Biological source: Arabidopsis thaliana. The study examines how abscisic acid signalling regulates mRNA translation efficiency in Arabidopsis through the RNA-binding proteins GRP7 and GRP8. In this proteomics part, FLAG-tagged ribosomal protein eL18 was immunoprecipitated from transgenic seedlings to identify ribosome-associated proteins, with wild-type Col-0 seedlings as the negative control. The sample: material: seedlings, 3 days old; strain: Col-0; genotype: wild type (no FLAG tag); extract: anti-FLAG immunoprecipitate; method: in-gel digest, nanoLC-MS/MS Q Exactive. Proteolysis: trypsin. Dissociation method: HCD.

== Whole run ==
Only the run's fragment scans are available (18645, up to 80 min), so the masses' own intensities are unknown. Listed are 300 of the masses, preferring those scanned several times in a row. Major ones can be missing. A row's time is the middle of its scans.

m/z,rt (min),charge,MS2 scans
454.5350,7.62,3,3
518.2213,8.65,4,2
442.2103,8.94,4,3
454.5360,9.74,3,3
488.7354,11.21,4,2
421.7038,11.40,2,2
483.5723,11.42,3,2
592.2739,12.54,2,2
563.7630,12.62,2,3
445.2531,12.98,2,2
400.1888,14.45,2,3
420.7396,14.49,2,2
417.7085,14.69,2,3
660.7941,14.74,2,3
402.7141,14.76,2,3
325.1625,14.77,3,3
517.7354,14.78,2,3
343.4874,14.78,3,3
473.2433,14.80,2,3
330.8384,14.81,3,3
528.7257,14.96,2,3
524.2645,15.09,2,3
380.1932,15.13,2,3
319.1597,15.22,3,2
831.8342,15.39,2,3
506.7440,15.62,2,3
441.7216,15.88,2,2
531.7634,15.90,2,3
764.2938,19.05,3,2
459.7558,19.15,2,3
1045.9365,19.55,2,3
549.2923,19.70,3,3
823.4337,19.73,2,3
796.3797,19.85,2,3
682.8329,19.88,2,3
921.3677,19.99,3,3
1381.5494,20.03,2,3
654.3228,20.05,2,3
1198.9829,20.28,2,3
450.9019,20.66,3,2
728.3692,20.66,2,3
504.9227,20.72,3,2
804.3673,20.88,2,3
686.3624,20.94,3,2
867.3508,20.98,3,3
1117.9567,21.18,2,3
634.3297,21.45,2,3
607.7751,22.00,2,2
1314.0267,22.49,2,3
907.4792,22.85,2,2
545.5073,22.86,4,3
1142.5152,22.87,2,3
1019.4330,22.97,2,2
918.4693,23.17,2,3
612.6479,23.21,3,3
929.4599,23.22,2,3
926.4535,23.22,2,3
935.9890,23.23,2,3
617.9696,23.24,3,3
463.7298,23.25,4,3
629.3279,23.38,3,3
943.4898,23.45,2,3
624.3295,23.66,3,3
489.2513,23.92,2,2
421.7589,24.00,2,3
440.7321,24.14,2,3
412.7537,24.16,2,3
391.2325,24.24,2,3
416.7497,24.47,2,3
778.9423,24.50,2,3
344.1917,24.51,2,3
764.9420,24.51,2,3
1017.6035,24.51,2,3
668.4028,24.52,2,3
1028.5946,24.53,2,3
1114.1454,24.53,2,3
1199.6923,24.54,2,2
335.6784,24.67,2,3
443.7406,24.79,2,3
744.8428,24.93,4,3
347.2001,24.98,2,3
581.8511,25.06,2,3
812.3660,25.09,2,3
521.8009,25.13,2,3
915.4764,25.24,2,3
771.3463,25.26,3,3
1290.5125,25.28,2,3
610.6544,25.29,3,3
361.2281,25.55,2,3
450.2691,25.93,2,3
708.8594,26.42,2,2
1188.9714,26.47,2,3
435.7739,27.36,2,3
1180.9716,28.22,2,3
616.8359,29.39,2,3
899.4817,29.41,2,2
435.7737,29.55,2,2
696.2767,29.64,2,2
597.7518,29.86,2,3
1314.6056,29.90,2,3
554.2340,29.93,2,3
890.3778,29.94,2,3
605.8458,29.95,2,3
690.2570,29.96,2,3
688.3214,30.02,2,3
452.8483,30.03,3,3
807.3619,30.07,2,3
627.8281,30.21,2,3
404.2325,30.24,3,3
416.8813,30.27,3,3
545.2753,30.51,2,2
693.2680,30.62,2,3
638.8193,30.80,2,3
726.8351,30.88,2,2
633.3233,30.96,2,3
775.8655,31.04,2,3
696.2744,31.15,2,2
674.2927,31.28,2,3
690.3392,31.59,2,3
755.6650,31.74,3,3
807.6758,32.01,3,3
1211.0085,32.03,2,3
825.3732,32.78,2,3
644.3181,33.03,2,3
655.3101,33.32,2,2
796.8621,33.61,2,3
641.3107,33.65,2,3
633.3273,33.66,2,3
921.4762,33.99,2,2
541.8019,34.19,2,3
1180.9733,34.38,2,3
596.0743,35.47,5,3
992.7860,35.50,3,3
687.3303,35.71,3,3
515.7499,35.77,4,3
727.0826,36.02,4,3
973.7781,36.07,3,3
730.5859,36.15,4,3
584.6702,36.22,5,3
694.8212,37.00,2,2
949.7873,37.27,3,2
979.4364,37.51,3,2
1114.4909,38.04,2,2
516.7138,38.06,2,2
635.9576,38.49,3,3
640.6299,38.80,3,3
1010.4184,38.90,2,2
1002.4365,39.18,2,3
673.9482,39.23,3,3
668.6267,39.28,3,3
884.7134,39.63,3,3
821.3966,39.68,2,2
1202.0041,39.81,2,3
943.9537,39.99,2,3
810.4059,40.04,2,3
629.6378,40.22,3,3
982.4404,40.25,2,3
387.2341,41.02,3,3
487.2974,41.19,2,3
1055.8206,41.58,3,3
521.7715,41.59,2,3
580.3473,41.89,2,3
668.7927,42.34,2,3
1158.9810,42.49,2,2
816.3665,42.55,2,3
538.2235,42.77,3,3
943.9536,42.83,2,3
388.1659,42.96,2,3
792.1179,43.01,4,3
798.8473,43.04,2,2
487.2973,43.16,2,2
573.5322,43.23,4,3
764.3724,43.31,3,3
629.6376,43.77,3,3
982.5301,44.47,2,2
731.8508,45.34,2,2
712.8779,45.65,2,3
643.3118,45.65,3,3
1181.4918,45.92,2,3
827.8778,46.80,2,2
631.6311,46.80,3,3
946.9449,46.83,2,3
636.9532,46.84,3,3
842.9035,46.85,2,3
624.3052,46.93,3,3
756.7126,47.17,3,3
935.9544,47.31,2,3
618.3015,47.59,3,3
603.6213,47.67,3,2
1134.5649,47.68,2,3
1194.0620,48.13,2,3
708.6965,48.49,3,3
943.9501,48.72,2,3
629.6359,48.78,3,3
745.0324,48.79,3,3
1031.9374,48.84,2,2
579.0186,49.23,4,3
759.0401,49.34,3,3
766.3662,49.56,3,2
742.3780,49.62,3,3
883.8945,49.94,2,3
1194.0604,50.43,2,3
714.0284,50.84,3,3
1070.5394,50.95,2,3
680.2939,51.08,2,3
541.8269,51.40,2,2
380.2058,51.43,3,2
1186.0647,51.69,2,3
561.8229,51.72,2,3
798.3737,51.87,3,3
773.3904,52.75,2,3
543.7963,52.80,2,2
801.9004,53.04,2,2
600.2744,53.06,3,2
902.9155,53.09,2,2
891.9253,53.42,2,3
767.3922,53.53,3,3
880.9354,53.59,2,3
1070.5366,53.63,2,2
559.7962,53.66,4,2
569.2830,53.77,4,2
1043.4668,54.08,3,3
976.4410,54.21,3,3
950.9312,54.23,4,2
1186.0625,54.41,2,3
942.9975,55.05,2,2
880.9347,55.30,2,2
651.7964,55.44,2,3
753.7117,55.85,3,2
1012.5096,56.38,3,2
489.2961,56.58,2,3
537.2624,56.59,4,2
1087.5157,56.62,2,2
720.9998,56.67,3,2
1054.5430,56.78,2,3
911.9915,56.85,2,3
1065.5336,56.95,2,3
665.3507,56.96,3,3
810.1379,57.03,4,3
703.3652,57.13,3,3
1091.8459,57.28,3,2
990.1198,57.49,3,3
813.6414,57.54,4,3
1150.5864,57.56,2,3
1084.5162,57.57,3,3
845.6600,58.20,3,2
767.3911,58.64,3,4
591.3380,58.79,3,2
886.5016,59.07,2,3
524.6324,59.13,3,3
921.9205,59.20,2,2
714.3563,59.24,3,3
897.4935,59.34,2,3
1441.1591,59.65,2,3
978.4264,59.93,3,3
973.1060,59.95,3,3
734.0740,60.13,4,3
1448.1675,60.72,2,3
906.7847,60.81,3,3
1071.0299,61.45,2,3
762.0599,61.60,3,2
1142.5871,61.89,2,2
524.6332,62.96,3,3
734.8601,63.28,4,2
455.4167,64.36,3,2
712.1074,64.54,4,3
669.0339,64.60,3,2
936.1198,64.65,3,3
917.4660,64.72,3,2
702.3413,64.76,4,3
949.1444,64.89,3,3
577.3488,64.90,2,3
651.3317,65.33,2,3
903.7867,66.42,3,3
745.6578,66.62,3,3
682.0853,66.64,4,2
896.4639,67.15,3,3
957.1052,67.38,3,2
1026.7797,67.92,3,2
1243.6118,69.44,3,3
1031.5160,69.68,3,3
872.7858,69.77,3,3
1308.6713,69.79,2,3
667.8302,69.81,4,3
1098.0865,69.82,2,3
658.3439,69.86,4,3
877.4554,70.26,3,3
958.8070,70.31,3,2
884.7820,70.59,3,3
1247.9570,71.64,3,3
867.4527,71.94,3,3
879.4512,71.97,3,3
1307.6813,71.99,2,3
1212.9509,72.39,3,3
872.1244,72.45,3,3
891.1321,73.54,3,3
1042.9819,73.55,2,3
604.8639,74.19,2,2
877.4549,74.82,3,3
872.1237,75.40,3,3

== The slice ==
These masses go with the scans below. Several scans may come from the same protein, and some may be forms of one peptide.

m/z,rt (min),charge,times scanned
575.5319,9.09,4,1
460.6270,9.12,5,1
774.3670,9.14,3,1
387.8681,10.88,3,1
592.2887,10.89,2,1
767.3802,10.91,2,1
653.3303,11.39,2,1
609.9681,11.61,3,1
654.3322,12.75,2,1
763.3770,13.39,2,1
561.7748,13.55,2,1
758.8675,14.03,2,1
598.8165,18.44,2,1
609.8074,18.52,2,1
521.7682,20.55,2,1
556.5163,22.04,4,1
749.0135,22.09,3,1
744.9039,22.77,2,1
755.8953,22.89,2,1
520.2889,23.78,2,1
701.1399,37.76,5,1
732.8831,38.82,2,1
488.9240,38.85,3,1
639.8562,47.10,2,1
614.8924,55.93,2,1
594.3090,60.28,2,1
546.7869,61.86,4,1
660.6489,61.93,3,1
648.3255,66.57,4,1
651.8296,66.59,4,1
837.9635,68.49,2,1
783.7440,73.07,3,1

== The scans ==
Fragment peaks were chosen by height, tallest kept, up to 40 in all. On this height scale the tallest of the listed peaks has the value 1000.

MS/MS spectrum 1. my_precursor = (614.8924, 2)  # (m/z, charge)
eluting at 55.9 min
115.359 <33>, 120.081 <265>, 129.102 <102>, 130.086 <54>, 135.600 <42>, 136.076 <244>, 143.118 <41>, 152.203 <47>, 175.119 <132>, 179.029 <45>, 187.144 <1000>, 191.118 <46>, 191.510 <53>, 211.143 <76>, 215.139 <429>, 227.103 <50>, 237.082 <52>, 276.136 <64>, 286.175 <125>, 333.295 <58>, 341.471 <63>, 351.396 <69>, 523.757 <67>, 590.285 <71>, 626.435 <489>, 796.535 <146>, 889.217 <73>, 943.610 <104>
Candidates, best first:
1. TLAFGIPIIKR, probability 99%
Source protein: DEAD-box ATP-dependent RNA helicase 3, chloroplastic (RH3, Q8L7S8)
Fragment annotation: 120.081 immonium F | 175.119 y1 | 187.144 a2 | 211.143 internal IP | 215.139 b2 | 276.136 internal AFG | 286.175 b3 | 626.435 y5 | 796.535 y7 | 943.610 y8

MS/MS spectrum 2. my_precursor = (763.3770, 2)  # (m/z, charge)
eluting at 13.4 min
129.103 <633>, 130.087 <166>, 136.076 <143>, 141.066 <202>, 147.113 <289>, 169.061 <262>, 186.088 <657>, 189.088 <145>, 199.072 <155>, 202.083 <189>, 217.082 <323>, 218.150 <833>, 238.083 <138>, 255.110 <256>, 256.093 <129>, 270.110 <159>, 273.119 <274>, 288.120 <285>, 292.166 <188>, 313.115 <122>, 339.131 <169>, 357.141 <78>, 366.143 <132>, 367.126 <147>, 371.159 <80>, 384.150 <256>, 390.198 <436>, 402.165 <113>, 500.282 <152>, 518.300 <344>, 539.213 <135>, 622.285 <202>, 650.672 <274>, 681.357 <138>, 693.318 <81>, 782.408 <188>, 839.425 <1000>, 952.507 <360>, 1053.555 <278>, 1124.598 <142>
Candidates, best first:
1. ANSEATLGTYKGDAK, probability 99%
Source protein: Fructose-bisphosphate aldolase 8, cytosolic (FBA8, Q9LF98)
Fragment annotation: 129.103 y1-H2O | 130.087 y1-NH3 | 136.076 immonium Y | 147.113 y1 | 169.061 b2-NH3 | 186.088 b2 | 189.088 internal SE-CO | 199.072 internal SE-H2O | 202.083 internal NS | 217.082 internal SE | 218.150 y2 | 255.110 b3-H2O | 256.093 b3-NH3 | 270.110 internal SEA-H2O | 273.119 b3 | 288.120 internal SEA | 292.166 internal YK | 384.150 b4-H2O | 390.198 y4 | 402.165 b4 | 500.282 y5-H2O | 518.300 y5 | 681.357 y6 | 782.408 y7 | 839.425 y8 | 952.507 y9 | 1053.555 y10 | 1124.598 y11

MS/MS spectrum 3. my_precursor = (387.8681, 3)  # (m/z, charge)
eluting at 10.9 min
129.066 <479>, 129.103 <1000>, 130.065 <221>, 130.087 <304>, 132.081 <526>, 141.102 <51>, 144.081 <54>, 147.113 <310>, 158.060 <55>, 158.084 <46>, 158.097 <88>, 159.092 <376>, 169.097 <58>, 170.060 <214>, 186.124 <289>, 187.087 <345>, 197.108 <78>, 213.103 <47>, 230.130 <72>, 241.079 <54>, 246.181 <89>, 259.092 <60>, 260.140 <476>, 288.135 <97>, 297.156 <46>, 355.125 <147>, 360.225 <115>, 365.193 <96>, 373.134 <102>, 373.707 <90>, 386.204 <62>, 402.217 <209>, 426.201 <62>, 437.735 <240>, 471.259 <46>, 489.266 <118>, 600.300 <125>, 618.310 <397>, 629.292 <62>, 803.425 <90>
Candidates, best first:
1. TWAGKEENVK, probability 99%
Source protein: Fructose-bisphosphate aldolase 8, cytosolic (FBA8, Q9LF98)
Fragment annotation: 129.066 internal AG | 129.103 y1-H2O | 130.087 y1-NH3 | 147.113 y1 | 159.092 immonium W | 186.124 internal GK | 246.181 y2 | 259.092 internal EE | 260.140 a2 | 288.135 b2 | 355.125 internal EEN-H2O | 360.225 y3 | 365.193 y6-NH3^2 | 373.134 internal EEN | 373.707 y6^2 | 386.204 internal AGKE | 402.217 y7^2 | 437.735 y8^2 | 471.259 y4-H2O | 489.266 y4 | 600.300 y5-H2O | 618.310 y5 | 803.425 y7

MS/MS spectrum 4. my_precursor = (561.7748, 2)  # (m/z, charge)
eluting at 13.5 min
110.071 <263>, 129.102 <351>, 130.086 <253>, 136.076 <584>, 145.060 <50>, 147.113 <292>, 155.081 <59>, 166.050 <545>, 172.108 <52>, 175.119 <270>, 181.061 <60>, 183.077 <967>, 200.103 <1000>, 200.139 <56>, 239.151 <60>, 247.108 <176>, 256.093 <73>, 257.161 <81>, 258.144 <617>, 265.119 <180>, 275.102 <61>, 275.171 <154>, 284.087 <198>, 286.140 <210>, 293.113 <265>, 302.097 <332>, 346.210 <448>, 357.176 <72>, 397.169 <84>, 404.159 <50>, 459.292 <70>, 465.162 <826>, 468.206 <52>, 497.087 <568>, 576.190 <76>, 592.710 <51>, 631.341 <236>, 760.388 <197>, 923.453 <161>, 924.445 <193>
Candidates, best first:
1. AQYED[Carbamidomethyl]IAQK, probability 75%
Source protein: Keratin, type II cytoskeletal 1 (KRT1, P04264, Homo sapiens) (or a close relative), a common contaminant, if the peptide is right
Fragment annotation: 129.102 y1-H2O | 130.086 y1-NH3 | 136.076 immonium Y | 147.113 y1 | 172.108 a2 | 183.077 b2-NH3 | 200.103 b2 | 257.161 y2-H2O | 258.144 y2-NH3 | 265.119 internal YE-CO | 275.102 internal YE-H2O | 275.171 y2 | 284.087 internal ED[Carbamidomethyl]-H2O | 286.140 internal D[Carbamidomethyl]I | 293.113 internal YE | 302.097 internal ED[Carbamidomethyl] | 346.210 y3 | 357.176 internal D[Carbamidomethyl]IA | 459.292 y4 | 465.162 internal YED[Carbamidomethyl] | 631.341 y5 | 760.388 y6 | 923.453 y7

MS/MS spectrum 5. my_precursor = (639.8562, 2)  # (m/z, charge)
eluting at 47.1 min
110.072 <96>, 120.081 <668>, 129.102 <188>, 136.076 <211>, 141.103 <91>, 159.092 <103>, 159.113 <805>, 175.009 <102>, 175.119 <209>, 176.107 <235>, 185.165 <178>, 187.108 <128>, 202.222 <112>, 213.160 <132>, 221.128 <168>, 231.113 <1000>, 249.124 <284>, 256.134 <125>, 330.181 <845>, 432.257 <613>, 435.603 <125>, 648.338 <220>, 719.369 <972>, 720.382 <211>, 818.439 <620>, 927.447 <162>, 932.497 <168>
Candidates, best first:
1. FTVLVATDVASR, probability 99%
Source protein: DEAD-box ATP-dependent RNA helicase 3, chloroplastic (RH3, Q8L7S8)
Fragment annotation: 120.081 immonium F | 175.119 y1 | 185.165 internal VL-CO | 213.160 internal VL | 221.128 a2 | 231.113 b2-H2O | 249.124 b2 | 330.181 b3-H2O | 432.257 y4 | 648.338 y6 | 719.369 y7 | 818.439 y8

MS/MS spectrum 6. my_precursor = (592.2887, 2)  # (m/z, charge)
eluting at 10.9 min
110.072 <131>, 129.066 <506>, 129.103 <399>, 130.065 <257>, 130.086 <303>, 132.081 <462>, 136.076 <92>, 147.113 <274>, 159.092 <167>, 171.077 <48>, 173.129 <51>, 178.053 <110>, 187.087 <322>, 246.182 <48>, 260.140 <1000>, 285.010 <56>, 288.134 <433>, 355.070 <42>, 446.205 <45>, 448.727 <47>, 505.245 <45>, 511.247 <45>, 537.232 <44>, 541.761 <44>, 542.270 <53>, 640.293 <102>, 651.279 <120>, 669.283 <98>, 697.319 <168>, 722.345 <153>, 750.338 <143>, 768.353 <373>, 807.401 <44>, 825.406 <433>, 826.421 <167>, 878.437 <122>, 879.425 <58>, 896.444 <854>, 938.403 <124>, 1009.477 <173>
Compared with scan 3, the neutral mass is about 21.98 Da heavier. Shared peaks include that scan's b2, y1 and y2. Moved by the same mass, divided by the ion's charge: scan 3's y4 to 511.247, y5 to 640.293, y7 to 825.406, y8^2 to 448.727.
Candidates, best first:
1. TWAGKEENVK with a sodium ion in place of a proton (+21.982 Da) (unlocalised), probability 90%
Source protein: Fructose-bisphosphate aldolase 8, cytosolic (FBA8, Q9LF98)
Fragment annotation: 129.066 internal AG | 129.103 y1-H2O | 130.086 y1-NH3 | 147.113 y1 | 159.092 immonium W | 246.182 y2 | 260.140 a2 | 288.134 b2 | 448.727 y8^2 | 511.247 y4 | 541.761 y9^2 | 640.293 y5 | 807.401 y7-H2O | 825.406 y7 | 878.437 y8-H2O | 879.425 y8-NH3 | 896.444 y8 | 938.403 b8

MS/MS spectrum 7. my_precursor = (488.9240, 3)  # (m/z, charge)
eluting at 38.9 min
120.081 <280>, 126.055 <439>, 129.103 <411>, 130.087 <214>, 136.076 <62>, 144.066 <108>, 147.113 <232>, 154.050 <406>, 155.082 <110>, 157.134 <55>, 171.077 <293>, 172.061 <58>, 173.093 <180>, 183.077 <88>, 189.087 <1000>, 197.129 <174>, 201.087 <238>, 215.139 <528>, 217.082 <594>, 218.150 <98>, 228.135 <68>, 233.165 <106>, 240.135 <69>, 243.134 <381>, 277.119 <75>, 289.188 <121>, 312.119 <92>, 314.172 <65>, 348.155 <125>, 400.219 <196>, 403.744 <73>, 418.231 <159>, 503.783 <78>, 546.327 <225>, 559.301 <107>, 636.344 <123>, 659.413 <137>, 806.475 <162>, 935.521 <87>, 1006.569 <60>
Candidates, best first:
1. SELEAEFIKEAAK, probability 99%
Source protein: Phosphoserine aminotransferase 1, chloroplastic (PSAT1, Q96255) (or a close relative)
Fragment annotation: 120.081 immonium F | 129.103 y1-H2O | 130.087 y1-NH3 | 147.113 y1 | 173.093 internal EA-CO | 183.077 internal EA-H2O | 189.087 a2 | 201.087 internal EA | 215.139 internal EL-CO | 217.082 b2 | 218.150 y2 | 243.134 internal EL | 277.119 internal EF | 289.188 y3 | 314.172 internal LEA | 348.155 internal AEF | 400.219 y4-H2O | 403.744 y7^2 | 418.231 y4 | 503.783 y9^2 | 546.327 y5 | 559.301 y10-H2O^2 | 659.413 y6 | 806.475 y7 | 935.521 y8

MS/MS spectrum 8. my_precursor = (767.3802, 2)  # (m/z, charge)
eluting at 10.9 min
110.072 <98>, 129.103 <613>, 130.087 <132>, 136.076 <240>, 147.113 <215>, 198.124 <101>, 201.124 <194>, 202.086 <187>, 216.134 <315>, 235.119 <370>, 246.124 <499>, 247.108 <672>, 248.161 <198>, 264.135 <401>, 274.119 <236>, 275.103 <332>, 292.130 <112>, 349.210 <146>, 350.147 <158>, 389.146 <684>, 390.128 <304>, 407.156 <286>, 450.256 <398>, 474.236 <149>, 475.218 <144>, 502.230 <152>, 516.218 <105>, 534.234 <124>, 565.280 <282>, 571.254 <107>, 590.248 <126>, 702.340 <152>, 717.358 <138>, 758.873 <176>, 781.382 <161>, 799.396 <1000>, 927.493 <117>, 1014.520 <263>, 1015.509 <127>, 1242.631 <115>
Candidates, best first:
1. QYDISKPHDTTTK, probability 99%
Source protein: Oleosin 21.2 kDa (At5g40420, Q39165)
Fragment annotation: 110.072 immonium H | 129.103 y1-H2O | 130.087 y1-NH3 | 136.076 immonium Y | 147.113 y1 | 198.124 internal SK-H2O | 201.124 internal IS | 216.134 internal SK | 235.119 internal PH | 248.161 y2 | 264.135 a2 | 274.119 b2-H2O | 275.103 b2-NH3 | 292.130 b2 | 349.210 y3 | 350.147 internal PHD | 389.146 b3-H2O | 390.128 b3-NH3 | 407.156 b3 | 450.256 y4 | 502.230 b4-H2O | 565.280 y5 | 590.248 b5-NH3 | 702.340 y6 | 717.358 b6-H2O | 758.873 prec-NH3^2 | 781.382 y7-H2O | 799.396 y7 | 927.493 y8 | 1014.520 y9 | 1242.631 y11

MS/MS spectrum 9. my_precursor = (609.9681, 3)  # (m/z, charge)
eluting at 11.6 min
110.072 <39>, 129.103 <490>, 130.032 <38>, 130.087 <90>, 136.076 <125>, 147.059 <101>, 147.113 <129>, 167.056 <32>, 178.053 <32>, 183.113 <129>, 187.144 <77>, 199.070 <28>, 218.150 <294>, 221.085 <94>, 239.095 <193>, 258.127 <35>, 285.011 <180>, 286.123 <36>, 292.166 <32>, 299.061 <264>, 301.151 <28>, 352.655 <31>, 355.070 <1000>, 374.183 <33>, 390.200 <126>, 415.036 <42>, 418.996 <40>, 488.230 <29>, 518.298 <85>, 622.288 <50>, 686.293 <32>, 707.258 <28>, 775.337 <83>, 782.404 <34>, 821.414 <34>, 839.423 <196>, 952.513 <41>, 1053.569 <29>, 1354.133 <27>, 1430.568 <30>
Relative to scan 2, the neutral mass is about 302.14 Da heavier. Recurring here: that scan's y1, y2, y4, y5, y7, y8, y9 and y10. Shifted by that mass: scan 2's b2 to 488.230 (b4 here).
Candidates, best first:
1. C[Carbamidomethyl]K[Methyl]ANSEATLGTYKGDAK, probability 90%
Source protein: Fructose-bisphosphate aldolase 8, cytosolic (FBA8, Q9LF98)
Fragment annotation: 129.103 y1-H2O | 130.087 y1-NH3 | 136.076 immonium Y | 147.113 y1 | 218.150 y2 | 286.123 b2-NH3 | 301.151 internal KGD | 352.655 b6^2 | 374.183 b3 | 390.200 y4 | 488.230 b4 | 518.298 y5 | 686.293 b6-H2O | 775.337 b7 | 782.404 y7 | 821.414 y8-H2O | 839.423 y8 | 952.513 y9 | 1053.569 y10

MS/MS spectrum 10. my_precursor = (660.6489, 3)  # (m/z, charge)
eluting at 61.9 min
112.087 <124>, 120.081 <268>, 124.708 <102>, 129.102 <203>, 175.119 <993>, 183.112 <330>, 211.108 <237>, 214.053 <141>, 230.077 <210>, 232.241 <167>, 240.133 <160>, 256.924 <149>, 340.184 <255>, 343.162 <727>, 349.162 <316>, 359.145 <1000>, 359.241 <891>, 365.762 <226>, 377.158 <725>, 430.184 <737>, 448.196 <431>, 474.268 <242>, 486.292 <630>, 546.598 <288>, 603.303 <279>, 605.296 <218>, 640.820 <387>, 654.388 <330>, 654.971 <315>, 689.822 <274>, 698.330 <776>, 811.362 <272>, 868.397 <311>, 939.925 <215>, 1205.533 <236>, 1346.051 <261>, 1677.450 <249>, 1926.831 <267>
Candidates, best first:
1. LNDLEDALQQAKEDLAR + a calcium ion in place of two protons (+37.947 Da) (site open), probability 40%
Source protein: Keratin, type II cytoskeletal 1 (KRT1, P04264, Homo sapiens) (or a close relative), a common contaminant, if the peptide is right
Fragment annotation: 112.087 immonium R-NH3 | 175.119 y1 | 211.108 b2-NH3 | 230.077 internal ND | 343.162 b3 | 359.241 y3 | 474.268 y4 | 546.598 y14^3 | 605.296 y10^2 | 640.820 y11^2 | 654.971 prec-NH3^3 | 689.822 y12-NH3^2 | 698.330 y12^2 | 811.362 b14^2 | 868.397 y15-NH3^2

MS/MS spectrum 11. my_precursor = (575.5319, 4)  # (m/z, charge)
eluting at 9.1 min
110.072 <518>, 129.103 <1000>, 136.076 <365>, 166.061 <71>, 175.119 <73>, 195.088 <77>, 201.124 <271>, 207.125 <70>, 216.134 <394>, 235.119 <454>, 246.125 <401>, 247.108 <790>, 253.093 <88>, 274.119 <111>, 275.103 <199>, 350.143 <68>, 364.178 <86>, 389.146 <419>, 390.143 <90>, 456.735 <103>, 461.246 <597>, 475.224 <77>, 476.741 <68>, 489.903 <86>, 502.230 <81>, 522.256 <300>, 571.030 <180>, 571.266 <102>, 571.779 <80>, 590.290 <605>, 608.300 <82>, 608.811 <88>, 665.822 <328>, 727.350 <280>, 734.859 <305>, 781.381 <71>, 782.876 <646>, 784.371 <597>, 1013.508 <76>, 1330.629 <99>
Candidates, best first:
1. QYDISKPHDTTTKGHETQGR, probability 99%
Source protein: Oleosin 21.2 kDa (At5g40420, Q39165)
Fragment annotation: 110.072 immonium H | 136.076 immonium Y | 175.119 y1 | 195.088 internal GH | 201.124 internal IS | 207.125 internal PH-CO | 216.134 internal SK | 235.119 internal PH | 253.093 internal HD | 274.119 b2-H2O | 275.103 b2-NH3 | 364.178 y6^2 | 389.146 b3-H2O | 456.735 y8^2 | 461.246 y4 | 489.903 y13^3 | 502.230 b4-H2O | 522.256 y14^3 | 571.030 prec-H2O^4 | 590.290 y5 | 665.822 y12^2 | 727.350 y6 | 782.876 y14^2 | 784.371 y7 | 1013.508 y9 | 1330.629 y12

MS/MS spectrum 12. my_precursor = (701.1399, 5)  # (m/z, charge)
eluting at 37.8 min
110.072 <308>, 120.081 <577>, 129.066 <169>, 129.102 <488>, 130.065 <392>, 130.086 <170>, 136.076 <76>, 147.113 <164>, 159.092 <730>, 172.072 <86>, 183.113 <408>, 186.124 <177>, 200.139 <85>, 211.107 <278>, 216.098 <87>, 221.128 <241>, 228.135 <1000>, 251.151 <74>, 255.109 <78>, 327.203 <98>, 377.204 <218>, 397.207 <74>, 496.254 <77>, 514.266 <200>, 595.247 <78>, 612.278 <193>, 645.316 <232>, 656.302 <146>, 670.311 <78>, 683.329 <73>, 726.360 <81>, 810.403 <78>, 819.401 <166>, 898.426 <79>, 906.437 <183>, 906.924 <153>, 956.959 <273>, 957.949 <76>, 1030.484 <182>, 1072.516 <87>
Candidates, best first:
1. LNVQKSNWEAGNTFTC[Propionamide]SVLHEGLHNHHTEK, probability 40%
Fragment annotation: 110.072 immonium H | 120.081 immonium F | 129.066 internal AG | 129.102 y1-H2O | 130.086 y1-NH3 | 147.113 y1 | 159.092 immonium W | 172.072 internal GN | 200.139 a2 | 211.107 b2-NH3 | 216.098 internal NT | 228.135 b2 | 251.151 internal LH | 327.203 b3 | 377.204 y3 | 496.254 y4-H2O | 514.266 y4 | 726.360 y12^2 | 810.403 y14-H2O^2 | 906.437 y15^2 | 956.959 y16^2 | 1030.484 y17^2

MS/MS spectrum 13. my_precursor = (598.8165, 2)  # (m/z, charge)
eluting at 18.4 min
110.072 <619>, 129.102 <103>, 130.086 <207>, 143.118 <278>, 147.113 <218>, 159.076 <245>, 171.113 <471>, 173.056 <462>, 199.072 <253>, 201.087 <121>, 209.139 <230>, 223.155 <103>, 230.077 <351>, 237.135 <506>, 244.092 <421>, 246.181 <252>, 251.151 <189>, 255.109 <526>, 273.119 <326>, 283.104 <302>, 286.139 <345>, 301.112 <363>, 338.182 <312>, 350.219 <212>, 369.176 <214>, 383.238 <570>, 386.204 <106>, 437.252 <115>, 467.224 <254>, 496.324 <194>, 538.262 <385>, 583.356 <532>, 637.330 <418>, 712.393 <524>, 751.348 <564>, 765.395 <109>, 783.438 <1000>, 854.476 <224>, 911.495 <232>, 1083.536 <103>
Candidates, best first:
1. LGDGAAESLHVK, probability 99%
Source protein: Fructose-bisphosphate aldolase 8, cytosolic (FBA8, Q9LF98)
Fragment annotation: 110.072 immonium H | 129.102 y1-H2O | 130.086 y1-NH3 | 143.118 a2 | 147.113 y1 | 171.113 b2 | 173.056 internal GD | 201.087 internal AE | 209.139 internal HV-CO | 223.155 internal LH-CO | 230.077 internal GDG | 237.135 internal HV | 244.092 internal DGA | 246.181 y2 | 251.151 internal LH | 286.139 b3 | 301.112 internal GDGA | 338.182 internal SLH | 350.219 internal LHV | 383.238 y3 | 437.252 internal SLHV | 467.224 b6-H2O | 496.324 y4 | 583.356 y5 | 712.393 y6 | 783.438 y7 | 854.476 y8 | 911.495 y9 | 1083.536 y11

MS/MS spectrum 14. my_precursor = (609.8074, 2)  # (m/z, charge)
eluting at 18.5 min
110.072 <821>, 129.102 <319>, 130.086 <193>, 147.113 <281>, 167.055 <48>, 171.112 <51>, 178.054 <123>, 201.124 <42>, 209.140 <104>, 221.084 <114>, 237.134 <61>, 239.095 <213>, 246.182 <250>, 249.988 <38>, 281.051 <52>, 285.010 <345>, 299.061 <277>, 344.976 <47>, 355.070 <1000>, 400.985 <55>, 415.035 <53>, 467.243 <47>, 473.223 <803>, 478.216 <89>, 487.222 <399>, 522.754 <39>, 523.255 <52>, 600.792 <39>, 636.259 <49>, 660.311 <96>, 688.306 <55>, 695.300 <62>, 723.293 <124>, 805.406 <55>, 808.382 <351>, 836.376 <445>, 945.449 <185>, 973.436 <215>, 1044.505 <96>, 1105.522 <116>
Compared with scan 13, the neutral mass is about 21.98 Da heavier. Recurring here: that scan's b2, y1 and y2. Shifted by that mass: scan 13's y11 to 1105.522.
Candidates, best first:
1. LGDGAAESLHVK with a sodium ion in place of a proton (+21.982 Da); the site is not settled, probability 90%
Source protein: Fructose-bisphosphate aldolase 8, cytosolic (FBA8, Q9LF98)
Fragment annotation: 110.072 immonium H | 129.102 y1-H2O | 130.086 y1-NH3 | 147.113 y1 | 171.112 b2 | 201.124 internal SL | 209.140 internal HV-CO | 237.134 internal HV | 246.182 y2 | 467.243 y9^2 | 478.216 b10-H2O^2 | 487.222 b10^2 | 636.259 b7 | 695.300 a8 | 723.293 b8 | 808.382 a9 | 836.376 b9 | 973.436 b10 | 1105.522 y11

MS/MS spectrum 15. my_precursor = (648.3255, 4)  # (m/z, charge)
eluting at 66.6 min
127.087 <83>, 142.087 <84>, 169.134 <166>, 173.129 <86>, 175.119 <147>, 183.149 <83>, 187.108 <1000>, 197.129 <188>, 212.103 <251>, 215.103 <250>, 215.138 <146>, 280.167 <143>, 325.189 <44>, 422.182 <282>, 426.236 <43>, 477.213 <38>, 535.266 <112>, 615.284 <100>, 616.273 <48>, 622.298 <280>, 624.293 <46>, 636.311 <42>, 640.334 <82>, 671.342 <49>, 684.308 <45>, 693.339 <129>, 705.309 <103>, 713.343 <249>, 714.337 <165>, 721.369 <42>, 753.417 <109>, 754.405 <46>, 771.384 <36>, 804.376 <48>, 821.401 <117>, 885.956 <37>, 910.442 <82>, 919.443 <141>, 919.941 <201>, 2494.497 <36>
Candidates, best first:
1. DVVM[Oxidation]TQTPLSLPVSLGDQASISC[Carbamidomethyl]R, probability 90%
Fragment annotation: 169.134 internal PV-CO | 175.119 y1 | 187.108 a2 | 197.129 internal PV | 215.103 b2 | 422.182 y3 | 535.266 y4 | 622.298 y5 | 693.339 y6 | 804.376 y7-NH3 | 821.401 y7

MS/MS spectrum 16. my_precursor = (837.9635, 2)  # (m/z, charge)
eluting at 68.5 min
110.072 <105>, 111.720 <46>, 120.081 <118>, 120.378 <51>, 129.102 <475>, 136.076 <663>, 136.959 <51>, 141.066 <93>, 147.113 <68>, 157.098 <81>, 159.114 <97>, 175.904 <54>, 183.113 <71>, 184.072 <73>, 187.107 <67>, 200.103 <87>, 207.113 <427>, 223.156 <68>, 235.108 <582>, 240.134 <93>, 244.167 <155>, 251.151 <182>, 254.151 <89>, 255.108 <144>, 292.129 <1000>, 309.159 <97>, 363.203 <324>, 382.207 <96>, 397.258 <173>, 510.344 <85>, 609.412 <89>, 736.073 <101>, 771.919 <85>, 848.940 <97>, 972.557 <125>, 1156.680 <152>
Candidates, best first:
1. YAGVGAAIEYAVLHLK, probability 99%
Source protein: Beta carbonic anhydrase 2, chloroplastic (BCA2, P42737)
Fragment annotation: 110.072 immonium H | 129.102 y1-H2O | 136.076 immonium Y | 147.113 y1 | 157.098 internal GV | 200.103 internal GAA | 207.113 a2 | 223.156 internal LH-CO | 235.108 b2 | 251.151 internal LH | 292.129 b3 | 397.258 y3 | 510.344 y4 | 609.412 y5 | 972.557 y8 | 1156.680 y10

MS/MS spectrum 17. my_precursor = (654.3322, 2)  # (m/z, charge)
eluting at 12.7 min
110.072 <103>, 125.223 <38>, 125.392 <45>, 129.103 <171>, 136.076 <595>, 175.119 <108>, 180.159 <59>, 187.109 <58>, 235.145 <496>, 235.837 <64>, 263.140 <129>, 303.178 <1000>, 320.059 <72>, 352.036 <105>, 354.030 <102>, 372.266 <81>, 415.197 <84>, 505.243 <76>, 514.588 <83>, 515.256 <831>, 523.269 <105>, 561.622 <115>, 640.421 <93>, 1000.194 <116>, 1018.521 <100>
Candidates, best first:
1. YVSSIKDPDQR, probability 65%
Source protein: Acyl-coenzyme A oxidase 3, peroxisomal (ACX3, P0CZ23) (or a close relative), if the peptide is right
Fragment annotation: 136.076 immonium Y | 175.119 y1 | 187.109 internal VS | 235.145 a2 | 263.140 b2 | 303.178 y2 | 515.256 y4 | 523.269 y9^2

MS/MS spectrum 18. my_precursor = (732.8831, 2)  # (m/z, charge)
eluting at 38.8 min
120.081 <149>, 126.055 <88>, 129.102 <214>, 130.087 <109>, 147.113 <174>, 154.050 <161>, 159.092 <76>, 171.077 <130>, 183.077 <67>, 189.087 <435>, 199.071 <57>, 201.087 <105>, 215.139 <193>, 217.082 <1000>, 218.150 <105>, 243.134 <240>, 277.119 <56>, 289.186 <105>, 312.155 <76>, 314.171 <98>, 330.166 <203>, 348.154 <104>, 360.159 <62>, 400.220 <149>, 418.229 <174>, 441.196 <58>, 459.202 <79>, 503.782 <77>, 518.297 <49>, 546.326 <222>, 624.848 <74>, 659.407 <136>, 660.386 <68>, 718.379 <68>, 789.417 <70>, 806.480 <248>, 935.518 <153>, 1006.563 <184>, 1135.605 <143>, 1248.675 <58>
Same neutral mass as scan 7, at another charge and at about the same time. The peaks in common include scan 7's y2, y3, y4, y5, y6, y7, y8 and y9^2.
Candidates, best first:
1. SELEAEFIKEAAK, probability 99%
Source protein: Phosphoserine aminotransferase 1, chloroplastic (PSAT1, Q96255) (or a close relative)
Fragment annotation: 120.081 immonium F | 129.102 y1-H2O | 130.087 y1-NH3 | 147.113 y1 | 183.077 internal EA-H2O | 189.087 a2 | 199.071 b2-H2O | 201.087 internal EA | 215.139 internal EL-CO | 217.082 b2 | 218.150 y2 | 243.134 internal EL | 277.119 internal EF | 289.186 y3 | 312.155 b3-H2O | 314.171 internal LEA | 330.166 b3 | 348.154 internal AEF | 400.220 y4-H2O | 418.229 y4 | 441.196 b4-H2O | 459.202 b4 | 503.782 y9^2 | 518.297 internal EFIK | 546.326 y5 | 624.848 y11^2 | 659.407 y6 | 806.480 y7 | 935.518 y8 | 1006.563 y9 | 1135.605 y10 | 1248.675 y11

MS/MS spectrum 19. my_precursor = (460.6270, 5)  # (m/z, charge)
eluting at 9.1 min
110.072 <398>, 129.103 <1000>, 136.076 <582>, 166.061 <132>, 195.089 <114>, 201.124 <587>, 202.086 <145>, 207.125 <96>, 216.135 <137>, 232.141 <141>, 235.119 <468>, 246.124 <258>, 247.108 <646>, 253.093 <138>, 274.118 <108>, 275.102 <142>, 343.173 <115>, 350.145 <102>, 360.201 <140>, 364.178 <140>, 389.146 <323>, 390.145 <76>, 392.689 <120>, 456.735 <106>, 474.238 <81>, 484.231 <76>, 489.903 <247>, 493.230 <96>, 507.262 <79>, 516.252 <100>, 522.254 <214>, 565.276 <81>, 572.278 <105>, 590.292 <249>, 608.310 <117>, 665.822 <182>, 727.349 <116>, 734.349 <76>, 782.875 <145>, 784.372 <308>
Same neutral mass as scan 11, in a different charge state and at about the same time. Shared peaks include scan 11's y6, y6^2, y7, y8^2, y12^2, y13^3, y14^2 and y14^3.
Candidates, best first:
1. QYDISKPHDTTTKGHETQGR, probability 99%
Source protein: Oleosin 21.2 kDa (At5g40420, Q39165)
Fragment annotation: 110.072 immonium H | 136.076 immonium Y | 195.089 internal GH | 201.124 internal IS | 207.125 internal PH-CO | 216.135 internal SK | 232.141 y2 | 235.119 internal PH | 253.093 internal HD | 274.118 b2-H2O | 275.102 b2-NH3 | 343.173 y3-NH3 | 350.145 internal PHD | 360.201 y3 | 364.178 y6^2 | 389.146 b3-H2O | 392.689 y7^2 | 456.735 y8^2 | 489.903 y13^3 | 507.262 y9^2 | 522.254 y14^3 | 572.278 y5-H2O | 590.292 y5 | 608.310 y11^2 | 665.822 y12^2 | 727.349 y6 | 734.349 y13^2 | 782.875 y14^2 | 784.372 y7

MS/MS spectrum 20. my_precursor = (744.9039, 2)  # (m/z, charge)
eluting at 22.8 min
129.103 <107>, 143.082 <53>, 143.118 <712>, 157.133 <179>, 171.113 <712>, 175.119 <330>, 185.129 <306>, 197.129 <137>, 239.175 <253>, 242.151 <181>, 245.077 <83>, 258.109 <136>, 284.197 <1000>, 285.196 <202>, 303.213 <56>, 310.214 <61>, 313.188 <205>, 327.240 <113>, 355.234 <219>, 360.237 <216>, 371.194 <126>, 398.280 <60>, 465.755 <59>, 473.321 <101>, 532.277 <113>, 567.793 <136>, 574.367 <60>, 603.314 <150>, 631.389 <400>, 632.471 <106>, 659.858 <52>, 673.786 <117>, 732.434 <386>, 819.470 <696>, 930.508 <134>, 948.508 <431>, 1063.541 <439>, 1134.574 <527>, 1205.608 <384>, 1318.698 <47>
Candidates, best first:
1. GILAADESTGTIGKR, probability 99%
Source protein: Fructose-bisphosphate aldolase 8, cytosolic (FBA8, Q9LF98) (or a close relative)
Fragment annotation: 143.082 internal AA | 143.118 a2 | 157.133 internal LA-CO | 171.113 b2 | 175.119 y1 | 185.129 internal LA | 245.077 internal DE | 258.109 internal AAD | 284.197 b3 | 303.213 y2 | 327.240 a4 | 355.234 b4 | 360.237 y3 | 371.194 internal LAAD | 465.755 y9-H2O^2 | 473.321 y4 | 532.277 y10^2 | 567.793 y11^2 | 574.367 y5 | 603.314 y12^2 | 631.389 y6 | 659.858 y13^2 | 732.434 y7 | 819.470 y8 | 930.508 y9-H2O | 948.508 y9 | 1063.541 y10 | 1134.574 y11 | 1205.608 y12 | 1318.698 y13

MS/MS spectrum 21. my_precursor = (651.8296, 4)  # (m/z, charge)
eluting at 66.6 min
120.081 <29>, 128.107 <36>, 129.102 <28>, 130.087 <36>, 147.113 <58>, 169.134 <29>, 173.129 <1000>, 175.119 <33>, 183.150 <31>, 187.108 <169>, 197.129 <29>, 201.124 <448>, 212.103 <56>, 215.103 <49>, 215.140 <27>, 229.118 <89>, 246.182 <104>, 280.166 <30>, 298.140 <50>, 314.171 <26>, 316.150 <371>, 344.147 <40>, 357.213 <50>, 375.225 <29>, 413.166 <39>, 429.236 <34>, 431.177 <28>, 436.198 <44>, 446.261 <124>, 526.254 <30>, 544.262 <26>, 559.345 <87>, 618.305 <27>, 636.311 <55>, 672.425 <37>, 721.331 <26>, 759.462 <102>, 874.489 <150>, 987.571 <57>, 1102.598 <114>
Candidates, best first:
1. DVVM[Oxidation]TQTPLSLPVSLGDQASISC[Propionamide]R, probability 35%
Fragment annotation: 175.119 y1 | 187.108 a2 | 215.103 b2 | 314.171 b3 | 436.198 y3 | 618.305 y5-H2O | 636.311 y5

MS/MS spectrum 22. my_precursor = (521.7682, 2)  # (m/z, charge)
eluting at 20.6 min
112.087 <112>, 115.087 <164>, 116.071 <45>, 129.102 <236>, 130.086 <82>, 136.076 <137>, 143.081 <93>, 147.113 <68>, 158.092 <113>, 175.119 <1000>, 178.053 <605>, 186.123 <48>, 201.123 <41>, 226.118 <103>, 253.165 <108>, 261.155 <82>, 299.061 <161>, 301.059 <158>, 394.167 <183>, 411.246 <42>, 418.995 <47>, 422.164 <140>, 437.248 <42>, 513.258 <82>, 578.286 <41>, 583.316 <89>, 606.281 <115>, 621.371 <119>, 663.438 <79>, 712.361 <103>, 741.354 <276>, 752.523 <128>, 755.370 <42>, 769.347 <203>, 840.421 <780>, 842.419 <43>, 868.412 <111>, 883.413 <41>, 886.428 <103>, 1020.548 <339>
Candidates, best first:
1. AAQEALYVR and a sodium ion in place of a proton (+21.982 Da), position not fixed by the fragments, probability 90%
Source protein: Fructose-bisphosphate aldolase 8, cytosolic (FBA8, Q9LF98)
Fragment annotation: 112.087 immonium R-NH3 | 115.087 a2 | 136.076 immonium Y | 143.081 b2 | 158.092 y1-NH3 | 175.119 y1 | 394.167 a4 | 422.164 b4 | 437.248 y3 | 513.258 prec-NH3^2 | 578.286 a6 | 606.281 b6 | 621.371 y5 | 741.354 a7 | 755.370 y6-NH3 | 769.347 b7 | 840.421 a8 | 868.412 b8

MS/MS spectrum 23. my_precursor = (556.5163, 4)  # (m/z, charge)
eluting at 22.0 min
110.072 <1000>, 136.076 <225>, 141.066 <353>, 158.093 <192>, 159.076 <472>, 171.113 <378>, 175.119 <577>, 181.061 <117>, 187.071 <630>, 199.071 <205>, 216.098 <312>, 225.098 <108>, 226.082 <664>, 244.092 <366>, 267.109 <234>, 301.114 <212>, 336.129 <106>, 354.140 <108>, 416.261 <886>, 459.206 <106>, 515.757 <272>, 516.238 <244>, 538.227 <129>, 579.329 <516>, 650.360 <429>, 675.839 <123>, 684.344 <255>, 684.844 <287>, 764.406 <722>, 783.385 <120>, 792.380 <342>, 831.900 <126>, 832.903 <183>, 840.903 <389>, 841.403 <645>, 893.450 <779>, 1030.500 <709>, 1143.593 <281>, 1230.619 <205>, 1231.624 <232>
Candidates, best first:
1. IGENEPSEHSIHENAYGLAR, probability 99%
Source protein: Fructose-bisphosphate aldolase 8, cytosolic (FBA8, Q9LF98)
Fragment annotation: 110.072 immonium H | 136.076 immonium Y | 158.093 y1-NH3 | 159.076 internal GE-CO | 171.113 b2 | 175.119 y1 | 187.071 internal GE | 216.098 internal EN-CO | 225.098 internal HS | 226.082 internal EN-H2O | 244.092 internal EN | 267.109 internal EH | 301.114 internal GEN | 336.129 internal SEH-H2O | 354.140 internal SEH | 416.261 y4 | 515.757 y9^2 | 538.227 internal PSEHS | 579.329 y5 | 650.360 y6 | 675.839 y12-NH3^2 | 684.344 y12^2 | 684.844 y12^2 13C | 764.406 y7 | 783.385 y14-H2O^2 | 792.380 y14^2 | 831.900 y15-H2O^2 | 840.903 y15^2 | 841.403 y15^2 13C | 893.450 y8 | 1030.500 y9 | 1143.593 y10 | 1230.619 y11 | 1231.624 y11 13C

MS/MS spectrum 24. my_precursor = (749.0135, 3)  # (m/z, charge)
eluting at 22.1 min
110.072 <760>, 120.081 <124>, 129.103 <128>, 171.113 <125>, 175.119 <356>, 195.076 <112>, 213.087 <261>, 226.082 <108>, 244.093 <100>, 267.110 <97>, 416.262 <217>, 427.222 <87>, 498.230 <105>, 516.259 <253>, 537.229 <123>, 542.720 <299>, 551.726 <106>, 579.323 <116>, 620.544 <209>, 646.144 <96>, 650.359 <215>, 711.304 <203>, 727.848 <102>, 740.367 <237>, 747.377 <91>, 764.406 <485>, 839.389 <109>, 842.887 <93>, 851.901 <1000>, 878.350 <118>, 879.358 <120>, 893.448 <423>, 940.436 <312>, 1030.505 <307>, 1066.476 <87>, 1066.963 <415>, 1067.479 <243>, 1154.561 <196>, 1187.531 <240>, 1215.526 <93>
Relative to scan 23, the neutral mass is about 21.98 Da heavier. Shared peaks include scan 23's b2, y1, y4, y5, y6, y7, y8 and y9. Shifted by that mass, divided by the ion's charge: scan 23's y15^2 to 851.901.
Candidates, best first:
1. IGENEPSEHSIHENAYGLAR with a sodium ion in place of a proton (+21.982 Da) (unlocalised), probability 90%
Source protein: Fructose-bisphosphate aldolase 8, cytosolic (FBA8, Q9LF98)
Fragment annotation: 110.072 immonium H | 171.113 b2 | 175.119 y1 | 226.082 internal EN-H2O | 244.093 internal EN | 267.110 internal HE | 416.262 y4 | 542.720 b10-H2O^2 | 551.726 b10^2 | 579.323 y5 | 650.359 y6 | 747.377 y7-NH3 | 764.406 y7 | 842.887 y15-H2O^2 | 851.901 y15^2 | 878.350 b8 | 879.358 b8 13C | 893.448 y8 | 1030.505 y9 | 1066.476 y19^2 | 1187.531 a11 | 1215.526 b11

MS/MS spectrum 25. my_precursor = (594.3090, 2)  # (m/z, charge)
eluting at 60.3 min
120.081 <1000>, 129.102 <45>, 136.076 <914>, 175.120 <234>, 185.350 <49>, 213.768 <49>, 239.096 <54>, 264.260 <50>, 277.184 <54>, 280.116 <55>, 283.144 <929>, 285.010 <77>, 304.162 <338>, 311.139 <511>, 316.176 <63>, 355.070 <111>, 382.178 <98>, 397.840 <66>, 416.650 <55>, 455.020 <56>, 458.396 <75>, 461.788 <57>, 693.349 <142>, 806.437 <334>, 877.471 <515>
Candidates, best first:
1. FYALFLEER, probability 99%
Source protein: Putative clathrin assembly protein At5g35200 (At5g35200, Q9LHS0)
Fragment annotation: 120.081 immonium F | 136.076 immonium Y | 175.120 y1 | 283.144 a2 | 304.162 y2 | 311.139 b2 | 382.178 b3 | 693.349 y5 | 806.437 y6 | 877.471 y7

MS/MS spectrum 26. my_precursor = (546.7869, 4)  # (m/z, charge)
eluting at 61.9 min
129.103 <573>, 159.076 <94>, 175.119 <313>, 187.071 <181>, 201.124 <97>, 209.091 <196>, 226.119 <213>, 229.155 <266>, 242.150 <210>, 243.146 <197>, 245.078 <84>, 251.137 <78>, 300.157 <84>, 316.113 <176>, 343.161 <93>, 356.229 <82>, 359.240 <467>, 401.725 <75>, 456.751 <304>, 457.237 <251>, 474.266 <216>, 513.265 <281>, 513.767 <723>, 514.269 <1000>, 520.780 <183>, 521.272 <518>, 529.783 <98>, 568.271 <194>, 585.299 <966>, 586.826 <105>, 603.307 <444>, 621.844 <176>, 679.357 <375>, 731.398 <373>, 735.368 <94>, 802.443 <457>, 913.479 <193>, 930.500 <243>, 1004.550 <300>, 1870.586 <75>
Candidates, best first:
1. NKLNDLEDALQQAKEDLAR, probability 99%
Source protein: Keratin, type II cytoskeletal 1 (KRT1, P04264, Homo sapiens) (or a close relative), a common contaminant
Fragment annotation: 159.076 internal DA-CO | 175.119 y1 | 187.071 internal DA | 226.119 b2-NH3 | 242.150 internal LQ | 243.146 b2 | 245.078 internal ED | 300.157 internal DAL | 316.113 internal EDA | 343.161 internal LND | 356.229 b3 | 359.240 y3 | 401.725 y7^2 | 456.751 y8-H2O^2 | 457.237 y4-NH3 | 474.266 y4 | 520.780 y9-H2O^2 | 521.272 y9-NH3^2 | 529.783 y9^2 | 568.271 b5-NH3 | 585.299 b5 | 603.307 y5 | 621.844 y11^2 | 679.357 y12^2 | 731.398 y6 | 735.368 y13-NH3^2 | 802.443 y7 | 913.479 y8-NH3 | 930.500 y8

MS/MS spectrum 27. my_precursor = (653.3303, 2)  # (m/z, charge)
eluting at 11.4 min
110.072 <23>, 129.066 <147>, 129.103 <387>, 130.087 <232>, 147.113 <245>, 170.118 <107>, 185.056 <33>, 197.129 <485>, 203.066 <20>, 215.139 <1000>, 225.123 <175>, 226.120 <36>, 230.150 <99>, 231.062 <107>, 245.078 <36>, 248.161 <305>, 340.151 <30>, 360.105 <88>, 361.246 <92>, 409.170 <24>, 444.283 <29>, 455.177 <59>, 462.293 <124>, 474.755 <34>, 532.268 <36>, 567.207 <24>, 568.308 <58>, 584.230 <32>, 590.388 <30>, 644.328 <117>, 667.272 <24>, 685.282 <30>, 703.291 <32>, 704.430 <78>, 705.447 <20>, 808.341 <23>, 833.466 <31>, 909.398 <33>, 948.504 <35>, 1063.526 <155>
Candidates, best first:
1. EIDDENKTLTK, probability 99%
Source protein: AT4G23670 protein (At4g23670, Q9SUR0)
Fragment annotation: 129.103 y1-H2O | 130.087 y1-NH3 | 147.113 y1 | 203.066 internal DD-CO | 215.139 a2 | 225.123 b2-H2O | 230.150 y2-H2O | 231.062 internal DD | 245.078 internal DE | 248.161 y2 | 340.151 b3-H2O | 360.105 internal DDE | 361.246 y3 | 444.283 y4-H2O | 455.177 b4-H2O | 462.293 y4 | 474.755 y8^2 | 532.268 y9^2 | 590.388 y5 | 644.328 prec-H2O^2 | 704.430 y6 | 833.466 y7 | 948.504 y8 | 1063.526 y9

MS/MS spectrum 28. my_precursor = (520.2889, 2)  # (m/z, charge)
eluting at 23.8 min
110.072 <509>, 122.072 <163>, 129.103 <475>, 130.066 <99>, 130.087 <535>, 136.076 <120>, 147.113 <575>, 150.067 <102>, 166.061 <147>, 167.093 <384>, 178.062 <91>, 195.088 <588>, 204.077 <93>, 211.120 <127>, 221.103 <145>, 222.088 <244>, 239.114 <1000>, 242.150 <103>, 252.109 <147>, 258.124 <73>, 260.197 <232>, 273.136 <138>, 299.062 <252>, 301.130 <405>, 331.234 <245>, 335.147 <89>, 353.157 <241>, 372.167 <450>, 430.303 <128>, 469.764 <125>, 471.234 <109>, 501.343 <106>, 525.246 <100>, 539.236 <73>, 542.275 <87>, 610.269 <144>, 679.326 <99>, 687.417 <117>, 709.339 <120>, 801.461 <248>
Candidates, best first:
1. THNWAVALK, probability 99%
Source protein: Putative clathrin assembly protein At5g35200 (At5g35200, Q9LHS0)
Fragment annotation: 110.072 immonium H | 129.103 y1-H2O | 130.087 y1-NH3 | 147.113 y1 | 211.120 a2 | 221.103 b2-H2O | 239.114 b2 | 242.150 internal AVA | 252.109 internal HN | 258.124 internal WA | 260.197 y2 | 273.136 internal NW-CO | 301.130 internal NW | 331.234 y3 | 335.147 b3-H2O | 353.157 b3 | 372.167 internal NWA | 430.303 y4 | 469.764 y8^2 | 471.234 internal NWAV | 501.343 y5 | 539.236 b4 | 610.269 b5 | 687.417 y6 | 709.339 b6 | 801.461 y7

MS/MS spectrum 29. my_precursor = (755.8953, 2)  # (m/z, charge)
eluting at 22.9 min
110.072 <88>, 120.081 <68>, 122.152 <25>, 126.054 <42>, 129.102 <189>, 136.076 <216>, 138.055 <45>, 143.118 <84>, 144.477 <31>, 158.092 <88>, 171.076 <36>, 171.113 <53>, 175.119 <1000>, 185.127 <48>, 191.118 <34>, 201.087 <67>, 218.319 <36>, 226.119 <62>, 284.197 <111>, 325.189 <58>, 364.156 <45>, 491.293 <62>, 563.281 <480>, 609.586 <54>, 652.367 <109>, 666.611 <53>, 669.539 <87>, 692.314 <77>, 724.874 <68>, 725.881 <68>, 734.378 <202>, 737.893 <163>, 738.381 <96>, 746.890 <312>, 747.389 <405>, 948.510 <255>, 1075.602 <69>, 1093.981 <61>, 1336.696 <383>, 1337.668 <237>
Candidates, best first: not identified

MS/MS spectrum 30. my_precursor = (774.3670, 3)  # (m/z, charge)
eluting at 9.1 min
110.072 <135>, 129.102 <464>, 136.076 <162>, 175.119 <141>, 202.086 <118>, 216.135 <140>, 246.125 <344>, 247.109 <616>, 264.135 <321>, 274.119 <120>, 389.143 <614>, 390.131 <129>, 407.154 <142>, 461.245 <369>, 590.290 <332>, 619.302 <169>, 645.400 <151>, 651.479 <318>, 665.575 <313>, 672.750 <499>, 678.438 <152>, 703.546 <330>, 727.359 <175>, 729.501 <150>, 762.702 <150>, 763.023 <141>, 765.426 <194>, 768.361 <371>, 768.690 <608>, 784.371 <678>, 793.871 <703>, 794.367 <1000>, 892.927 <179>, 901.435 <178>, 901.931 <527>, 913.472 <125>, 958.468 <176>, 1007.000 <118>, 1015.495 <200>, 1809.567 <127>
Candidates, best first:
1. QYDISKPHDTTTKGHETQGR plus a sodium ion in place of a proton (+21.982 Da), site not determined, probability 40%
Source protein: Oleosin 21.2 kDa (At5g40420, Q39165), if the peptide is right
Fragment annotation: 110.072 immonium H | 136.076 immonium Y | 175.119 y1 | 216.135 internal SK | 264.135 a2 | 274.119 b2-H2O | 389.143 b3-H2O | 390.131 b3-NH3 | 407.154 b3 | 461.245 y4 | 590.290 y5 | 727.359 y6 | 768.361 prec-H2O^3 | 768.690 prec-NH3^3 | 784.371 y7 | 793.871 y14^2 | 794.367 y14^2 13C | 892.927 y16-NH3^2 | 901.435 y16^2 | 1015.495 y18^2

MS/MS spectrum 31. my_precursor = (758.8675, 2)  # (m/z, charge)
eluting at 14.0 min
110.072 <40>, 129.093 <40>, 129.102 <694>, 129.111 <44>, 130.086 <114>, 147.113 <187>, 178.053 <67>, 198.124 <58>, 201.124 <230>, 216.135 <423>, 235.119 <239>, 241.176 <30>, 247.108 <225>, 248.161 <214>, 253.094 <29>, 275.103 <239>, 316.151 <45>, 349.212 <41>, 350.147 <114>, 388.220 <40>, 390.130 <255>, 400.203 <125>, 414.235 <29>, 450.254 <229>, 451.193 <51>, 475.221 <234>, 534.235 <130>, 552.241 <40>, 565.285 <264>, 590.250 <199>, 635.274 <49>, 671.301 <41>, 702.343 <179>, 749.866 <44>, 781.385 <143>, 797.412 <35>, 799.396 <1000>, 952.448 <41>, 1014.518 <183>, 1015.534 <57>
Compared with scan 8, this peptide measures about 17.03 Da lighter. The peaks in common include scan 8's y1, y2, y3, y4, y5, y6, y7 and y9. Shifted by that mass: scan 8's b2 to 275.103, b3 to 390.130.
Candidates, best first:
1. [Gln->pyro-Glu]-QYDISKPHDTTTK, probability 99%
Source protein: Oleosin 21.2 kDa (At5g40420, Q39165)
Fragment annotation: 110.072 immonium H | 129.102 y1-H2O | 130.086 y1-NH3 | 147.113 y1 | 198.124 internal SK-H2O | 201.124 internal IS | 216.135 internal SK | 235.119 internal PH | 247.108 a2 | 248.161 y2 | 253.094 internal HD | 275.103 b2 | 316.151 internal DIS | 349.212 y3 | 350.147 internal PHD | 390.130 b3 | 400.203 y7^2 | 450.254 y4 | 451.193 internal PHDT | 534.235 b9^2 | 552.241 internal PHDTT | 565.285 y5 | 590.250 b5 | 702.343 y6 | 749.866 prec-H2O^2 | 781.385 y7-H2O | 799.396 y7 | 952.448 b8 | 1014.518 y9

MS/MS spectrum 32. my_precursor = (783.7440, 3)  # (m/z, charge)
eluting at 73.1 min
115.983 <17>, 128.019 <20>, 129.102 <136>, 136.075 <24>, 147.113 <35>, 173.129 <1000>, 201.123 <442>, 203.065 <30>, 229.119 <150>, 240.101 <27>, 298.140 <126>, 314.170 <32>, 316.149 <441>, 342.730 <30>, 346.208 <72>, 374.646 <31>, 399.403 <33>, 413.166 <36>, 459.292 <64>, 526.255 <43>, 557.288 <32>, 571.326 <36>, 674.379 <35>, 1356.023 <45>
Candidates, best first:
1. SLDLDSIIAEVKAQYEDIAQK, probability 90%
Source protein: Keratin, type II cytoskeletal 1 (KRT1, P04264, Homo sapiens) (or a close relative), a common contaminant
Fragment annotation: 129.102 y1-H2O | 136.075 immonium Y | 147.113 y1 | 173.129 a2 | 201.123 b2 | 203.065 internal DS | 229.119 internal LD | 298.140 b3-H2O | 314.170 internal IAE | 316.149 b3 | 346.208 y3 | 459.292 y4 | 526.255 b5-H2O | 557.288 y5-NH3

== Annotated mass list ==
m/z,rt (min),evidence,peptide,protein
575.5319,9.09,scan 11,QYDISKPHDTTTKGHETQGR,At5g40420
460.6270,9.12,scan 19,QYDISKPHDTTTKGHETQGR,At5g40420
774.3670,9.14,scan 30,"QYDISKPHDTTTKGHETQGR, carrying a sodium ion in place of a proton (+21.982 Da) at an undetermined site (only a guess)","At5g40420, if the peptide is right"
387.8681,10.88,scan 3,TWAGKEENVK,FBA8
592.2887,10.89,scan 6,"TWAGKEENVK plus a sodium ion in place of a proton (+21.982 Da), site not determined",FBA8
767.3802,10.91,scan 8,QYDISKPHDTTTK,At5g40420
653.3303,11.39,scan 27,EIDDENKTLTK,AT4G23670 protein (Q9SUR0)
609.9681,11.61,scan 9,C[Carbamidomethyl]K[Methyl]ANSEATLGTYKGDAK,FBA8
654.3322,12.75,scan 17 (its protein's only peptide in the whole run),YVSSIKDPDQR (uncertain),"ACX3 (or a close relative), if the peptide is right (rests on one peptide)"
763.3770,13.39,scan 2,ANSEATLGTYKGDAK,FBA8
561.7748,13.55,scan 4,AQYED[Carbamidomethyl]IAQK (uncertain),"KRT1 of Homo sapiens (or a close relative), a contaminant, if the peptide is right"
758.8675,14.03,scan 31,[Gln->pyro-Glu]-QYDISKPHDTTTK,At5g40420
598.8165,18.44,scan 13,LGDGAAESLHVK,FBA8
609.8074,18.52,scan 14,LGDGAAESLHVK with a sodium ion in place of a proton (+21.982 Da); the site is not settled,FBA8
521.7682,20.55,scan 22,"AAQEALYVR, carrying a sodium ion in place of a proton (+21.982 Da) at an undetermined site",FBA8
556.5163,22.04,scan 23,IGENEPSEHSIHENAYGLAR,FBA8
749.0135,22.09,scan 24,IGENEPSEHSIHENAYGLAR with a sodium ion in place of a proton (+21.982 Da) (unlocalised),FBA8
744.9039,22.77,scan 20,GILAADESTGTIGKR,FBA8 (or a close relative)
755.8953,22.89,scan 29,unlabelled,-
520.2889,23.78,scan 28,THNWAVALK,At5g35200
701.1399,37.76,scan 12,LNVQKSNWEAGNTFTC[Propionamide]SVLHEGLHNHHTEK (only a guess),-
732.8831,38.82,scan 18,SELEAEFIKEAAK,PSAT1 (or a close relative)
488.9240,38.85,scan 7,SELEAEFIKEAAK,PSAT1 (or a close relative)
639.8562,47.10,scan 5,FTVLVATDVASR,RH3
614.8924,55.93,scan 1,TLAFGIPIIKR,RH3
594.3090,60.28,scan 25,FYALFLEER,At5g35200
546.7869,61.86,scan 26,NKLNDLEDALQQAKEDLAR,"KRT1 of Homo sapiens (or a close relative), a contaminant"
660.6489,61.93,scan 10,"LNDLEDALQQAKEDLAR and a calcium ion in place of two protons (+37.947 Da), position not fixed by the fragments (only a guess)","KRT1 of Homo sapiens (or a close relative), a contaminant, if the peptide is right"
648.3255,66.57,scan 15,DVVM[Oxidation]TQTPLSLPVSLGDQASISC[Carbamidomethyl]R,-
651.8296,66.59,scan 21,DVVM[Oxidation]TQTPLSLPVSLGDQASISC[Propionamide]R (only a guess),-
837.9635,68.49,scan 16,YAGVGAAIEYAVLHLK,BCA2
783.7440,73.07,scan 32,SLDLDSIIAEVKAQYEDIAQK,"KRT1 of Homo sapiens (or a close relative), a contaminant"

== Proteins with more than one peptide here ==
- Scans 1 and 5: 2 peptides of DEAD-box ATP-dependent RNA helicase 3, chloroplastic (RH3, Q8L7S8). These scans cover residues 153-163 and 401-412 of its 748 residues.
- Scans 2, 3, 6, 9, 13, 14, 20, 22, 23 and 24: 7 peptides of Fructose-bisphosphate aldolase 8, cytosolic (FBA8, Q9LF98). These scans cover residues 25-39, 149-168 and 307-354 of its 358 residues. 1 of the peptides could also come from a close relative.
- Scans 8, 11, 19 and 31: 2 peptides of Oleosin 21.2 kDa (At5g40420, Q39165). These scans cover residues 176-195 of its 199 residues. Scan 30 may belong here too.
- Scans 25 and 28: 2 peptides of Putative clathrin assembly protein At5g35200 (At5g35200, Q9LHS0). These scans cover residues 86-94 and 147-155 of its 544 residues.
- Scans 26 and 32: 2 peptides of Keratin, type II cytoskeletal 1 (KRT1, P04264, Homo sapiens), a common contaminant. These scans cover residues 344-364 and 442-460 of its 644 residues. Scans 4 and 10 may belong here too.